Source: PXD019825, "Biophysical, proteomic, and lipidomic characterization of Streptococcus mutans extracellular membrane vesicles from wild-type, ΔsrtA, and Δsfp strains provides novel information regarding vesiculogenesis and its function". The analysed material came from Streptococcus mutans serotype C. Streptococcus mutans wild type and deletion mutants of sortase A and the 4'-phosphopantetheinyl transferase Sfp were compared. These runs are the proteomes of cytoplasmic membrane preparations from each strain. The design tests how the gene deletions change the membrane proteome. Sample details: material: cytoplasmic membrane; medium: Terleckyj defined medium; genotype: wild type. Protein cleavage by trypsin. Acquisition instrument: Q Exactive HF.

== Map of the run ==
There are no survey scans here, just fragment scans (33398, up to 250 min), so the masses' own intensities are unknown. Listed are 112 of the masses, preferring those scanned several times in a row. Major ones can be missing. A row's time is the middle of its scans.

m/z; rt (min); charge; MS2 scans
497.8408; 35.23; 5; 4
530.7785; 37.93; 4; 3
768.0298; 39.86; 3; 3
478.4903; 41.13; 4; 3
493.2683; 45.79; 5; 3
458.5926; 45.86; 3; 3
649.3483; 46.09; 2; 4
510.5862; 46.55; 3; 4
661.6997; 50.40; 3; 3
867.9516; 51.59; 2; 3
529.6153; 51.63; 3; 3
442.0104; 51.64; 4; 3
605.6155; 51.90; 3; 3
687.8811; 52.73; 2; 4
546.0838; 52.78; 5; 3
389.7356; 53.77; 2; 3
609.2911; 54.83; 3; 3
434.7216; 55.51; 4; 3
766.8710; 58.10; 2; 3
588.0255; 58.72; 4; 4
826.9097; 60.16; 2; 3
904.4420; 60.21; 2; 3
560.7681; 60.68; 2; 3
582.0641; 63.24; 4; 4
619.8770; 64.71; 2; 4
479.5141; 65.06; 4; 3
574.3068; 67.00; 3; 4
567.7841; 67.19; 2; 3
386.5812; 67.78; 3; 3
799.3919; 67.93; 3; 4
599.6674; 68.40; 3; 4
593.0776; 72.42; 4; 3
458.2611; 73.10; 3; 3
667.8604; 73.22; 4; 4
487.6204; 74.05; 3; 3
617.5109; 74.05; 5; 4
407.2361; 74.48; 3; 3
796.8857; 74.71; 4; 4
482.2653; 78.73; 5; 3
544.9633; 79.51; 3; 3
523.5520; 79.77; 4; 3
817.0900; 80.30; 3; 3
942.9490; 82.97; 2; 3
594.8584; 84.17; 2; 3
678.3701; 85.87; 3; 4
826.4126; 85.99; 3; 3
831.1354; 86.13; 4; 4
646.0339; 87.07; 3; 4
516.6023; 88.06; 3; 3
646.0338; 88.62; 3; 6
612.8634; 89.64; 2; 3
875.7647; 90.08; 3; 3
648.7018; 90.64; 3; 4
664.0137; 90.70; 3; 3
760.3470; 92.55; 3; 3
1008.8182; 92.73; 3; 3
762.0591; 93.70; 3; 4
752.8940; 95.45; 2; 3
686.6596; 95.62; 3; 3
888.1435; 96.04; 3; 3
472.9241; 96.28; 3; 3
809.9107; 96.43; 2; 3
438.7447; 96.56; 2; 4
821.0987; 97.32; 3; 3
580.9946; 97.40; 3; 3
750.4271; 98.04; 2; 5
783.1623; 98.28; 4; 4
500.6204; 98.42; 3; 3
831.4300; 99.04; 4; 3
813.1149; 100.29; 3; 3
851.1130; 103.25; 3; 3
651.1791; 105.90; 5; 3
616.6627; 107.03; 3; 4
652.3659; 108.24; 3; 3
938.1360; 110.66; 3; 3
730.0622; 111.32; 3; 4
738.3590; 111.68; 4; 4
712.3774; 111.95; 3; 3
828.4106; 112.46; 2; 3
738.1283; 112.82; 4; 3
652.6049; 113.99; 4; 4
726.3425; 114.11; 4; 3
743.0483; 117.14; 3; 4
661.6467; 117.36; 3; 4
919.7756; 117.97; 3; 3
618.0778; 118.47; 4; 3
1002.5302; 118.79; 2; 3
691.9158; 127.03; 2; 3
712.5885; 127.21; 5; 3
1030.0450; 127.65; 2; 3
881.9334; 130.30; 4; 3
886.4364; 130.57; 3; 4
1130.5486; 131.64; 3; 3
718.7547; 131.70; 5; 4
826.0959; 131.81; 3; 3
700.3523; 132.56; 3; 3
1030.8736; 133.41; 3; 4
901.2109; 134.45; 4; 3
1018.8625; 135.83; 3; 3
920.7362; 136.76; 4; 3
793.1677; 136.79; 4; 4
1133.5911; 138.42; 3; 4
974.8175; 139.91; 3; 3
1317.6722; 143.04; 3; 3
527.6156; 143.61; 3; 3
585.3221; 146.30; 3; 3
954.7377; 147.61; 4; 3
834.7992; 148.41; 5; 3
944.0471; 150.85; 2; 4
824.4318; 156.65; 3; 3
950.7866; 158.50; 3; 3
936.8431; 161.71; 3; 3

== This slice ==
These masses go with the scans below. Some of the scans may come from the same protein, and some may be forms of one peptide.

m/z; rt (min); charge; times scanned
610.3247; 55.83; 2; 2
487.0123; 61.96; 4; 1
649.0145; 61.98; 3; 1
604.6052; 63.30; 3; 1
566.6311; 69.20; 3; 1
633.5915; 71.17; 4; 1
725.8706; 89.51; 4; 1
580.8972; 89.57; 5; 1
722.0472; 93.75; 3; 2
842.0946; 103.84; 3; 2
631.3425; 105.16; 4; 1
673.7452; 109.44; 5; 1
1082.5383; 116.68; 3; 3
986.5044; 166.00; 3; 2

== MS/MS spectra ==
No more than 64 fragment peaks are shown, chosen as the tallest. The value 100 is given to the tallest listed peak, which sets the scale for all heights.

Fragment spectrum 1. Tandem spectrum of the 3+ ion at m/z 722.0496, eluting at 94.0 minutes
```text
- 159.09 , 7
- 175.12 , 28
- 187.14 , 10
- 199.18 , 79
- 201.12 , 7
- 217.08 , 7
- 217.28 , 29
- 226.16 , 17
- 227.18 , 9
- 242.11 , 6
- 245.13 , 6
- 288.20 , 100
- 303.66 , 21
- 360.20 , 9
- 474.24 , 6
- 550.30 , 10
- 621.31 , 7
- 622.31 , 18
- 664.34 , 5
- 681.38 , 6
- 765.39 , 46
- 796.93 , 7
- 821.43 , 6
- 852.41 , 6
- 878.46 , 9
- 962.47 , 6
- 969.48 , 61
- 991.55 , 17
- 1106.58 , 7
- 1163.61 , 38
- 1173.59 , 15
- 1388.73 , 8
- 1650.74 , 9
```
Candidate sequences:
1. LISEEFGPKGDLITNFDIR 0.99
Protein: S-ribosylhomocysteine lyase (luxS, Q8DVK8)
Annotated peaks:
175.12 y1
199.18 a2
201.12 internal IS
217.08 internal SE
226.16 internal PK
227.18 b2
288.20 y2
550.30 y4
664.34 y5
765.39 y6
796.93 y14++
878.46 y7
969.48 y17++
991.55 y8
1106.58 y9
1163.61 y10
1173.59 b11
1388.73 y12

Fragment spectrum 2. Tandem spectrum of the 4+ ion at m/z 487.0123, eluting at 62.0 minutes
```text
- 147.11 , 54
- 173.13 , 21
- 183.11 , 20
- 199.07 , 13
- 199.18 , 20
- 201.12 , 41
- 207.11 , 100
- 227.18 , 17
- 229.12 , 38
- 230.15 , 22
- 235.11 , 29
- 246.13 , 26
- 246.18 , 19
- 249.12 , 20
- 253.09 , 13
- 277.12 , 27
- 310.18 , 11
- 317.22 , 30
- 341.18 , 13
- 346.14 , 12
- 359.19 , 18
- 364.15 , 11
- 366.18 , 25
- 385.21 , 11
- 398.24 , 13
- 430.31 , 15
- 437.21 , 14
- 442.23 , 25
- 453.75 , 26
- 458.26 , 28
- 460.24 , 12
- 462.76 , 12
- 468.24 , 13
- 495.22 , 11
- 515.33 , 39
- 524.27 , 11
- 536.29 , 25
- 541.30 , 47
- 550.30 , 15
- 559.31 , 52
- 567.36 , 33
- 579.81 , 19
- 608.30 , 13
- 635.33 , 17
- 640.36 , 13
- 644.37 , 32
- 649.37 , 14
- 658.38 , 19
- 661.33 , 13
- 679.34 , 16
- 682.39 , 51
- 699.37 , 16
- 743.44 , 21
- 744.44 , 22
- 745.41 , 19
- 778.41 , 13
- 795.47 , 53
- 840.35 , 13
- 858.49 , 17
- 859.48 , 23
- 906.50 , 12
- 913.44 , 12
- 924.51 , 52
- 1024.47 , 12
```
Candidate sequences:
1. TKEVTVESFELDHIAVK 0.99
Protein: S-ribosylhomocysteine lyase (luxS, Q8DVK8)
Annotated peaks:
147.11 y1
173.13 internal VT-CO
183.11 internal VT-H2O
201.12 internal VT
207.11 internal SF-CO
229.12 internal EV
230.15 b2
235.11 internal SF
246.18 y2
249.12 internal FE-CO
253.09 internal DH
277.12 internal FE
317.22 y3
341.18 b3-H2O
346.14 internal ESF-H2O
359.19 b3
364.15 internal ESF
366.18 internal LDH
385.21 b7-H2O++
398.24 y7++
437.21 internal DHIA
453.75 y8-H2O++
458.26 b4
462.76 y8++
495.22 internal ELDH
536.29 y9++
541.30 b5-H2O
559.31 b5
567.36 y5
579.81 y10++
635.33 y11-H2O++
640.36 b6-H2O
658.38 b6
682.39 y6
795.47 y7
906.50 y8-H2O
924.51 y8

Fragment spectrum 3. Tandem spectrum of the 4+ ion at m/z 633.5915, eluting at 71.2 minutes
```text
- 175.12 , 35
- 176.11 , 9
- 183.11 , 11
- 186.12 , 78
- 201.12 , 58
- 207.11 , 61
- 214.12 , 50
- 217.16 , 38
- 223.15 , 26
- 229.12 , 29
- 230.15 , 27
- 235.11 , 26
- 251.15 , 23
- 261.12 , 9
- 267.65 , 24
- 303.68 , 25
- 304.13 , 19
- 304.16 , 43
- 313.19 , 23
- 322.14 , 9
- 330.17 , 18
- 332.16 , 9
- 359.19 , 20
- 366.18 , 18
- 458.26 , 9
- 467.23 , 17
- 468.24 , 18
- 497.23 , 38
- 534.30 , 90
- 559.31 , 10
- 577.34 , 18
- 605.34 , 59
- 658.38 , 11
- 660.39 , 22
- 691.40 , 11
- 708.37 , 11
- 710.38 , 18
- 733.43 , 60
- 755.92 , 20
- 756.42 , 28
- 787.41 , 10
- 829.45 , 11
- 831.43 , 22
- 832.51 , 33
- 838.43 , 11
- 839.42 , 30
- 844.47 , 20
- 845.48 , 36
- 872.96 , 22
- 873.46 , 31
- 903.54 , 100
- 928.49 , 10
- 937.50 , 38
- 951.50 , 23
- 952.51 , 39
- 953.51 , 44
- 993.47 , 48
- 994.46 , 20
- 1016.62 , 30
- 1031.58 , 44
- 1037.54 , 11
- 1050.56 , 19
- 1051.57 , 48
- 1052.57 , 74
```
Against scan 2, the neutral mass is about 586.32 Da heavier. Recurring here: that scan's b2, b3, b4, b5 and b6. Moved by the same mass, divided by the ion's charge: scan 2's y1 to 733.43 (y6 here), y2 to 832.51 (y7 here), y3 to 903.54 (y8 here), y7++ to 691.40 (y12++ here), y8++ to 755.92 (y13++ here).
Candidate sequences:
1. TKEVTVESFELDHIAVKAPYVR 0.99
Protein: S-ribosylhomocysteine lyase (luxS, Q8DVK8)
Annotated peaks:
175.12 y1
230.15 b2
267.65 y4++
330.17 internal EVT
332.16 internal APY
359.19 b3
366.18 internal LDH
458.26 b4
534.30 y4
559.31 b5
577.34 y10++
605.34 y5
658.38 b6
691.40 y12++
733.43 y6
755.92 y13++
756.42 y13++ iso1
787.41 b7
829.45 y14++
832.51 y7
872.96 y15++
873.46 y15++ iso1
903.54 y8
928.49 y16-H2O++
937.50 y16++
1016.62 y9
1037.54 y18++

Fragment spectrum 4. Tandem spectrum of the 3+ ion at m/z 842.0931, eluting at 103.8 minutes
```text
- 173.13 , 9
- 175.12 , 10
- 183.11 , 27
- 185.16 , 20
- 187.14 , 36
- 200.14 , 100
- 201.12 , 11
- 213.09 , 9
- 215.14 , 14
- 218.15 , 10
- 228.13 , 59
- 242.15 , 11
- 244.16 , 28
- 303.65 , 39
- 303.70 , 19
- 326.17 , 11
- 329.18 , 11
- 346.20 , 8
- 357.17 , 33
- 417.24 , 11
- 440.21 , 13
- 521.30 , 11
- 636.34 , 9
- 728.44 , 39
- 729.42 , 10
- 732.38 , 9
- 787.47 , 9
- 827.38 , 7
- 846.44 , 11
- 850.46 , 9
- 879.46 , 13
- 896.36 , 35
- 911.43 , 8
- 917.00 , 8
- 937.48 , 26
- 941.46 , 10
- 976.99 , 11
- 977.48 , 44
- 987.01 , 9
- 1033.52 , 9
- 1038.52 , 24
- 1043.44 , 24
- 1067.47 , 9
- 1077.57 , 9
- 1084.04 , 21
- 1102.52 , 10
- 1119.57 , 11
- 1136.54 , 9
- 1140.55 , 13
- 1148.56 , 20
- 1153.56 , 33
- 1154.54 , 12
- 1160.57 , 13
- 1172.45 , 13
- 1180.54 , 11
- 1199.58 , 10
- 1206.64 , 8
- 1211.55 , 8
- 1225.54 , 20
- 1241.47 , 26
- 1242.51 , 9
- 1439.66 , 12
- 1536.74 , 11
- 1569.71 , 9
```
Candidate sequences:
1. NLETIASDYFERDQLPTLAQAK via the M+1 peak 0.99
Protein: NUDIX hydrolase (IGS65_001565, A0AAX1K3U9)
Annotated peaks:
200.14 a2
201.12 y2-NH3
218.15 y2
228.13 b2
329.18 a3
346.20 y3
357.17 b3
417.24 y4
440.21 b4-H2O
728.44 y7
827.38 b8-NH3
941.46 y16++
976.99 y17++
1033.52 y18++
1084.04 y19++
1136.54 b10-H2O
1148.56 y20++
1153.56 b20++
1154.54 b10
1439.66 b12

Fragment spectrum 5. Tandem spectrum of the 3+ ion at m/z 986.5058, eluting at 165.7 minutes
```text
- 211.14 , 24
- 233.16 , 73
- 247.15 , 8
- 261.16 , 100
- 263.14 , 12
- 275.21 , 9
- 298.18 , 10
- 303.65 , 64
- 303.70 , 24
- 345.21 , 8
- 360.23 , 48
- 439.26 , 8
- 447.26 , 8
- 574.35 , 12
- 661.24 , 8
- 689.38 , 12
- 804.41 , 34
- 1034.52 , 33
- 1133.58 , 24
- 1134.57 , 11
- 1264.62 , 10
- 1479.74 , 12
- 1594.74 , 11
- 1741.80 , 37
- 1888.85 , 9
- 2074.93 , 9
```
Candidate sequences:
1. LFVLSPIIDAFFDNTMVMVDDEAVKK 0.99
Protein: Glycine--tRNA ligase beta subunit (glyS, Q8CWY5)
Annotated peaks:
211.14 internal PI
233.16 a2
261.16 b2
275.21 y2
298.18 internal LSP
360.23 b3
574.35 y5
689.38 y6
804.41 y7
1034.52 y9
1133.58 y10
1264.62 y11
1594.74 y14
1741.80 y15
1888.85 y16
2074.93 y18

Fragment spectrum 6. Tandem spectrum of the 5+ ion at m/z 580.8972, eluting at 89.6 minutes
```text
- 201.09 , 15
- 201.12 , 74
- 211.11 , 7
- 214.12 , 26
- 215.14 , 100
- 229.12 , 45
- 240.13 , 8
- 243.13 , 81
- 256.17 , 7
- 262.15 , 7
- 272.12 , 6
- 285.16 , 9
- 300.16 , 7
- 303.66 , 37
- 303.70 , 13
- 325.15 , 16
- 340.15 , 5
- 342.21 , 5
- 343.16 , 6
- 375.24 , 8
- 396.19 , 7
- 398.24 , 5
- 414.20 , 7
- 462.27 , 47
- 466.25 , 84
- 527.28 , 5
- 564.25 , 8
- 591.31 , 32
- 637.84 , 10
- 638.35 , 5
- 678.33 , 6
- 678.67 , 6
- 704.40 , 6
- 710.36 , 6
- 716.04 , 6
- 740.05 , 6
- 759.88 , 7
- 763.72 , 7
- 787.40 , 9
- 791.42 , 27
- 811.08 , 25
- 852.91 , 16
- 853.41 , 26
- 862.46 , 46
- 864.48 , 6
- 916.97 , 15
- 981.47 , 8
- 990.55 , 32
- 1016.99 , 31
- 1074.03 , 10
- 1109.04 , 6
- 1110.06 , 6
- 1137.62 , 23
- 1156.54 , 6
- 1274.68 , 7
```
Candidate sequences:
1. LEVEAAAALAEKADEDHFKASIESLSR 0.99
Protein: Glycine--tRNA ligase beta subunit (glyS, Q8CWY5)
Annotated peaks:
201.09 internal EA
201.12 internal SI
211.11 internal EV-H2O
214.12 internal AAA
215.14 a2
229.12 internal EV
243.13 b2
256.17 internal AAL
262.15 y2
272.12 internal EAA
285.16 internal AAAA
342.21 b3
343.16 internal EAAA
375.24 y3
462.27 y4
591.31 y5
637.84 y11++
678.33 y18+++
704.40 y6
716.04 y19+++
759.88 y13++
791.42 y7
852.91 y15++
853.41 y15++ iso1
862.46 y8
916.97 y16++
981.47 y17++
990.55 y9
1016.99 y18++
1109.04 y20++
1137.62 y10
1274.68 y11

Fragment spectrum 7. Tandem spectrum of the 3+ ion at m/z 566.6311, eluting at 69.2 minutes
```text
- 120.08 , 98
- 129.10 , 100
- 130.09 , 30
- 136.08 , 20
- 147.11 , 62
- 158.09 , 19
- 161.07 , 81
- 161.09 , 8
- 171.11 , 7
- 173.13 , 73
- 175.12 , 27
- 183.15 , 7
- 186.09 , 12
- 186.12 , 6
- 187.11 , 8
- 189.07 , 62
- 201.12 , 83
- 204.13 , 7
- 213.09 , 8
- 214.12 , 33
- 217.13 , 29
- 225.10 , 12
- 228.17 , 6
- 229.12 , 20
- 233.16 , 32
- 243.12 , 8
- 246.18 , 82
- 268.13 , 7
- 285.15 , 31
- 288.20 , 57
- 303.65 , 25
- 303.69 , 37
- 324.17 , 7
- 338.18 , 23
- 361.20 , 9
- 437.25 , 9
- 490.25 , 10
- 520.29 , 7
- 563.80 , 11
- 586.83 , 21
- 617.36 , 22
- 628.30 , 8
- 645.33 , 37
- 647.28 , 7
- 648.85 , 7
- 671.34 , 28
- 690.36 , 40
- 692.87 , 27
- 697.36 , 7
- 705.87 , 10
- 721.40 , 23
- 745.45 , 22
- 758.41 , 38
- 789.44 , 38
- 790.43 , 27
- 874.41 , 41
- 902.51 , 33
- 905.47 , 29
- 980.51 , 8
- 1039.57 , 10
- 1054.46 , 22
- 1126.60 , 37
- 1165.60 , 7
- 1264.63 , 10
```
Candidate sequences:
1. GMVNAVSHLVTVEDVK 0.90
Protein: Large ribosomal subunit protein uL30 (rpmD, Q8DS30)
Annotated peaks:
129.10 y1-H2O
130.09 y1-NH3
147.11 y1
161.07 a2
189.07 b2
228.17 y2-H2O
246.18 y2
285.15 internal VNA
324.17 internal VSH
338.18 internal SHL
361.20 y3
490.25 y4
520.29 y9++
563.80 y10++
648.85 y12++
690.36 y6
697.36 y13-NH3++
705.87 y13++
789.44 y7
902.51 y8
1039.57 y9
1126.60 y10

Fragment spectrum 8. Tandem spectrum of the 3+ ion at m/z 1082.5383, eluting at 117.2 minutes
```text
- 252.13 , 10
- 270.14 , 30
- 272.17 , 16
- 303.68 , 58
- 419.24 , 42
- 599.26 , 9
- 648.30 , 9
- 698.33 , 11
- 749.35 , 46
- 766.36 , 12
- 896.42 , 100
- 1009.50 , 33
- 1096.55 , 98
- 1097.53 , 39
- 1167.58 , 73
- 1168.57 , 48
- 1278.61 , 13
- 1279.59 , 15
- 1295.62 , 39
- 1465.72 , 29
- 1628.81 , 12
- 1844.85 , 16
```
Candidate sequences: none found

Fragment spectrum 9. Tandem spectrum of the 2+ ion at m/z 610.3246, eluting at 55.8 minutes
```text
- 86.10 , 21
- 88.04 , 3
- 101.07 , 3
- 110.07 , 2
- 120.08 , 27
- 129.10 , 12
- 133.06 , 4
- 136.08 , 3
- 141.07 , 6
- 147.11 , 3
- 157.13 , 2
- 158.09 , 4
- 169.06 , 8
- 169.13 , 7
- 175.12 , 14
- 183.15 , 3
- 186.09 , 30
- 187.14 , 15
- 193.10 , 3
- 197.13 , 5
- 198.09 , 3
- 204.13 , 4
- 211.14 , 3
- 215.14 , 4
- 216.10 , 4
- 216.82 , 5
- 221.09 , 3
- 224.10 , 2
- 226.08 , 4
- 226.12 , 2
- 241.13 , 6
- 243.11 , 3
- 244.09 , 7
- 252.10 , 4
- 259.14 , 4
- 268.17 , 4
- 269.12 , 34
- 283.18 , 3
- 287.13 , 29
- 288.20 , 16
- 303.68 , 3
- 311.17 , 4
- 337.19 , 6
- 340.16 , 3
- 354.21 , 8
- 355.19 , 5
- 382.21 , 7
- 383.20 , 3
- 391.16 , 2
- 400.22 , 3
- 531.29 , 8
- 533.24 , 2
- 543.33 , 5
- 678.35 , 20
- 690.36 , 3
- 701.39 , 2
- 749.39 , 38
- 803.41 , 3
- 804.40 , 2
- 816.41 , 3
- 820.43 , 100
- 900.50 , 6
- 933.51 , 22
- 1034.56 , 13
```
Candidate sequences:
1. ANTIAAFNEIR 0.99
Protein: Glycine--tRNA ligase beta subunit (glyS, Q8CWY5)
Annotated peaks:
86.10 imm. L/I
120.08 imm. F
158.09 a2
169.06 b2-NH3
175.12 y1
186.09 b2
187.14 internal TI-CO
197.13 internal TI-H2O
198.09 internal NT-H2O
215.14 internal TI
216.10 internal NT
226.08 internal NE-H2O
244.09 internal NE
259.14 a3
269.12 b3-H2O
287.13 b3
288.20 y2
382.21 b4-H2O
391.16 internal FNE
400.22 b4
531.29 y4
678.35 y5
749.39 y6
820.43 y7
933.51 y8
1034.56 y9

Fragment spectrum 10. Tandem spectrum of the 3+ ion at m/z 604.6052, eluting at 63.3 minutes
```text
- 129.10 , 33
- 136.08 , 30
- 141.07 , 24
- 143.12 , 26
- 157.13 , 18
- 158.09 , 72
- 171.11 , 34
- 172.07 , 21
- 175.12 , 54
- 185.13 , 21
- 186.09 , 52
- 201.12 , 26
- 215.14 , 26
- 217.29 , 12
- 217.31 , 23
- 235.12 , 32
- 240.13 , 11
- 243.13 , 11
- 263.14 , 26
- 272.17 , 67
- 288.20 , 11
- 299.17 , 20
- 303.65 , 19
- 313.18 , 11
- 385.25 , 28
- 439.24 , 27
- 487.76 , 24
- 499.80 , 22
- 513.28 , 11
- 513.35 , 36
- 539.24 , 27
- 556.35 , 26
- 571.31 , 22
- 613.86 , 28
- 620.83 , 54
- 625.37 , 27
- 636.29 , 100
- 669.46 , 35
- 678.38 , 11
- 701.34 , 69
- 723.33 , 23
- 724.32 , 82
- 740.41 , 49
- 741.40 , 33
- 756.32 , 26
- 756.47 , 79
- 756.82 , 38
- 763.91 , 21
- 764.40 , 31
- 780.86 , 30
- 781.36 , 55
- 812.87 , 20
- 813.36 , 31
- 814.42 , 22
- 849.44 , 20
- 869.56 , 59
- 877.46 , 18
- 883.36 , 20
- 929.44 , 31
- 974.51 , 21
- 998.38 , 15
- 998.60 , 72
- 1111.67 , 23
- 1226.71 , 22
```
Candidate sequences:
1. QRIDGMIDC(cam)SPFGC(cam)R 0.99
Protein: S-ribosylhomocysteine lyase (luxS, Q8DVK8)
Annotated peaks:
158.09 y1-NH3
175.12 y1
513.28 b4
539.24 y4
636.29 y5
701.34 b6
723.33 y6
814.42 b7
883.36 y7
929.44 b8
998.38 y8
Apparently also in the isolation window: LGNGNEDIELSGVKIPR, charge 3, m/z 604.33; its peaks: b2 171.11, y2 272.17, y3 385.25, y4 513.35, y7 756.47, y8 869.56, y9 998.60, y11 1226.71

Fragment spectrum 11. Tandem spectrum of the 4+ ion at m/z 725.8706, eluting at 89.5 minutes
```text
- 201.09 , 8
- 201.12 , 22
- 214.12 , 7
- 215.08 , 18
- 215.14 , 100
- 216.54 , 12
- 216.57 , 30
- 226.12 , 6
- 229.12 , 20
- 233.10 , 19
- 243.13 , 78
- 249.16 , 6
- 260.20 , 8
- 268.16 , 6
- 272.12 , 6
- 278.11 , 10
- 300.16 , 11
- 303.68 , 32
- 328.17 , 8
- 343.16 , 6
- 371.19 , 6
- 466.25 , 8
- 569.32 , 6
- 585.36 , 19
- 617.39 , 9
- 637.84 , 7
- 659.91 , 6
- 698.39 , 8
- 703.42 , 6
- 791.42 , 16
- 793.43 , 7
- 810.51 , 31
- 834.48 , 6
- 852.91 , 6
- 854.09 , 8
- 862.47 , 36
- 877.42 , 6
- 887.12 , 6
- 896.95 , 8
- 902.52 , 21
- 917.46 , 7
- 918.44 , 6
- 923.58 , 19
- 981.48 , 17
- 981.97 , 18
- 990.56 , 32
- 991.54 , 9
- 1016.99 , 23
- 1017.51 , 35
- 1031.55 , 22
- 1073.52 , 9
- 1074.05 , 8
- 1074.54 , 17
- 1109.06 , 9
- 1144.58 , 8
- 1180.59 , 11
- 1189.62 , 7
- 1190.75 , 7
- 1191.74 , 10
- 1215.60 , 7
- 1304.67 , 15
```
The same neutral mass as scan 6, at another charge and at about the same time. Recurring here: that scan's y7, y8, y9, y11++, y15++, y17++, y18++ and y20++.
Candidate sequences:
1. LEVEAAAALAEKADEDHFKASIESLSR 0.99
Protein: Glycine--tRNA ligase beta subunit (glyS, Q8CWY5)
Annotated peaks:
214.12 internal AAA
215.14 a2
243.13 b2
272.12 internal EAA
300.16 internal VEA
343.16 internal EAAA
371.19 internal VEAA
569.32 y10++
637.84 y11++
791.42 y7
852.91 y15++
862.47 y8
981.48 y17++
990.56 y9
1016.99 y18++
1073.52 y19++
1109.06 y20++
1144.58 y21++
1215.60 y23++

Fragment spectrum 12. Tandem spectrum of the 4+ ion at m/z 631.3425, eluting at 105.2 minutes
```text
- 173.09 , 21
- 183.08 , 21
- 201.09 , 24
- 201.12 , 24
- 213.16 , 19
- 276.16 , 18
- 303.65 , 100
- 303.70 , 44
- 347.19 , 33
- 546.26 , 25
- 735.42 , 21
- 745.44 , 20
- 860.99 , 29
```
Candidate sequences:
1. EAVLDSSTHIVRLEVEAAAALAEK 0.60
2. something else 0.40
Protein: Glycine--tRNA ligase beta subunit (glyS, Q8CWY5), if the peptide is right
Annotated peaks:
173.09 a2
183.08 b2-H2O
201.09 b2
276.16 y2
347.19 y3
735.42 y14++

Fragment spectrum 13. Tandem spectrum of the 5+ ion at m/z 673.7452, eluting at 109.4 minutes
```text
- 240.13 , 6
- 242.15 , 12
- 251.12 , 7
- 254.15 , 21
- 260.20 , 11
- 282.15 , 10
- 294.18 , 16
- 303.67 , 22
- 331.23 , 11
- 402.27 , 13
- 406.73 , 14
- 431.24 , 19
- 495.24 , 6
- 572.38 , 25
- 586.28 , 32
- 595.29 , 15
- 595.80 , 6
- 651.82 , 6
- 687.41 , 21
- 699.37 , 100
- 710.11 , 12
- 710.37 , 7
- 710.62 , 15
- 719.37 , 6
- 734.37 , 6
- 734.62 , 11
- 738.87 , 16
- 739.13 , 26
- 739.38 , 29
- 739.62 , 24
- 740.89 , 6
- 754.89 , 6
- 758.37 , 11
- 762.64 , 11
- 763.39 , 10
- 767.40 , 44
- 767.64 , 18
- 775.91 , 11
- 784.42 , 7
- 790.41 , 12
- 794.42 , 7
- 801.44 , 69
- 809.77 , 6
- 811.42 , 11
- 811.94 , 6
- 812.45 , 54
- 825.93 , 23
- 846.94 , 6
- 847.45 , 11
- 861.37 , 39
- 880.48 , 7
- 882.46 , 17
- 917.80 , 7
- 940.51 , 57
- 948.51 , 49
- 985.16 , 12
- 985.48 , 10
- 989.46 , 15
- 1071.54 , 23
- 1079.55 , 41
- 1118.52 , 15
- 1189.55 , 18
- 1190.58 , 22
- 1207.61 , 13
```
Candidate sequences:
1. EAVLDSSTHIVRLEVEAAAALAEKADEDHFK 0.90
Protein: Glycine--tRNA ligase beta subunit (glyS, Q8CWY5)
Annotated peaks:
282.15 b3-H2O
294.18 y2
431.24 y3
495.24 y8++
651.82 y11++
758.37 y14++
767.40 b14-NH3++
775.91 b14++
861.37 y7
989.46 y8
1118.52 y9
1189.55 y10

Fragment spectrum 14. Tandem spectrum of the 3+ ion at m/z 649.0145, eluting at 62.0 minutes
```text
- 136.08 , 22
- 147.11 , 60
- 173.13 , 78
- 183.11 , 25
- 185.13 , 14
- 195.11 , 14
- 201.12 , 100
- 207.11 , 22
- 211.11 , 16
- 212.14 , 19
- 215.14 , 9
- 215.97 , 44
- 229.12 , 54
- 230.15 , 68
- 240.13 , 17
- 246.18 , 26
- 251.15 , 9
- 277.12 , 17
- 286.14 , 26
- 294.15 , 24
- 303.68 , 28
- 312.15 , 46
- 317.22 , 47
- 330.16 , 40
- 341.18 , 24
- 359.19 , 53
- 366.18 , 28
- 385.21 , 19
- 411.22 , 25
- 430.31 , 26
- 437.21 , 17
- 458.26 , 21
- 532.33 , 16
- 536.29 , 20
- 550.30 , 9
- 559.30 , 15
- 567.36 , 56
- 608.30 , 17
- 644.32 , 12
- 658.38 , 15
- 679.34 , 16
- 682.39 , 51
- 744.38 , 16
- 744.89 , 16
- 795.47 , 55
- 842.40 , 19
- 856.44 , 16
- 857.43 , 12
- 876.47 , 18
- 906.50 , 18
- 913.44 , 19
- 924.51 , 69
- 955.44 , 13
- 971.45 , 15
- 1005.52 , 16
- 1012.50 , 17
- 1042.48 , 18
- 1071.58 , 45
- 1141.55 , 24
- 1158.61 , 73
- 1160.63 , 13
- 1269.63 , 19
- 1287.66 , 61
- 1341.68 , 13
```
The same neutral mass as scan 2, in a different charge state and at about the same time. Shared peaks include scan 2's b6, y1, y2, y3, y5, y6, y7 and y8.
Candidate sequences:
1. TKEVTVESFELDHIAVK 0.99
Protein: S-ribosylhomocysteine lyase (luxS, Q8DVK8)
Annotated peaks:
147.11 y1
173.13 internal VT-CO
183.11 internal VT-H2O
185.13 internal IA
201.12 internal VT
211.11 internal EV-H2O
212.14 b2-H2O
229.12 internal EV
230.15 b2
246.18 y2
251.15 internal HI
277.12 internal FE
312.15 internal EVT-H2O
317.22 y3
330.16 internal EVT
341.18 b3-H2O
359.19 b3
366.18 internal LDH
385.21 b7-H2O++
430.31 y4
437.21 internal DHIA
458.26 b4
559.30 b5
567.36 y5
644.32 y11++
658.38 b6
682.39 y6
744.38 y13++
744.89 y13++ iso1
795.47 y7
856.44 b8-H2O
857.43 b8-NH3
906.50 y8-H2O
924.51 y8
1071.58 y9
1158.61 y10
1269.63 y11-H2O
1287.66 y11

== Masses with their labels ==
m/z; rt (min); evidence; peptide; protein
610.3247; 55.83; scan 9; ANTIAAFNEIR; glyS
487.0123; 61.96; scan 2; TKEVTVESFELDHIAVK; luxS
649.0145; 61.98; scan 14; TKEVTVESFELDHIAVK; luxS
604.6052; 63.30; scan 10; QRIDGMIDC(cam)SPFGC(cam)R; luxS
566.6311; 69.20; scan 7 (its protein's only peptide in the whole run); GMVNAVSHLVTVEDVK; rpmD (rests on one peptide)
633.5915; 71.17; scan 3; TKEVTVESFELDHIAVKAPYVR; luxS
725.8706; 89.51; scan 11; LEVEAAAALAEKADEDHFKASIESLSR; glyS
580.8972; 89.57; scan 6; LEVEAAAALAEKADEDHFKASIESLSR; glyS
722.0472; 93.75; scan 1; LISEEFGPKGDLITNFDIR; luxS
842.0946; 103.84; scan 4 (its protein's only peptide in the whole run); NLETIASDYFERDQLPTLAQAK via the M+1 peak; NUDIX hydrolase (A0AAX1K3U9) (rests on one peptide)
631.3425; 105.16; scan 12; EAVLDSSTHIVRLEVEAAAALAEK (uncertain); glyS, if the peptide is right
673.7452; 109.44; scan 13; EAVLDSSTHIVRLEVEAAAALAEKADEDHFK; glyS
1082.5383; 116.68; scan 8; unknown; -
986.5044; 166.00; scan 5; LFVLSPIIDAFFDNTMVMVDDEAVKK; glyS

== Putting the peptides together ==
- Scans 1, 2, 3, 10 and 14: 4 peptides of S-ribosylhomocysteine lyase (luxS, Q8DVK8). These scans cover residues 2-42 and 69-83 of its 160 residues.
- Scans 5, 6, 9, 11 and 13: 4 peptides of Glycine--tRNA ligase beta subunit (glyS, Q8CWY5). These scans cover residues 544-582, 629-654 and 667-677 of its 679 residues. Scan 12 may belong here too.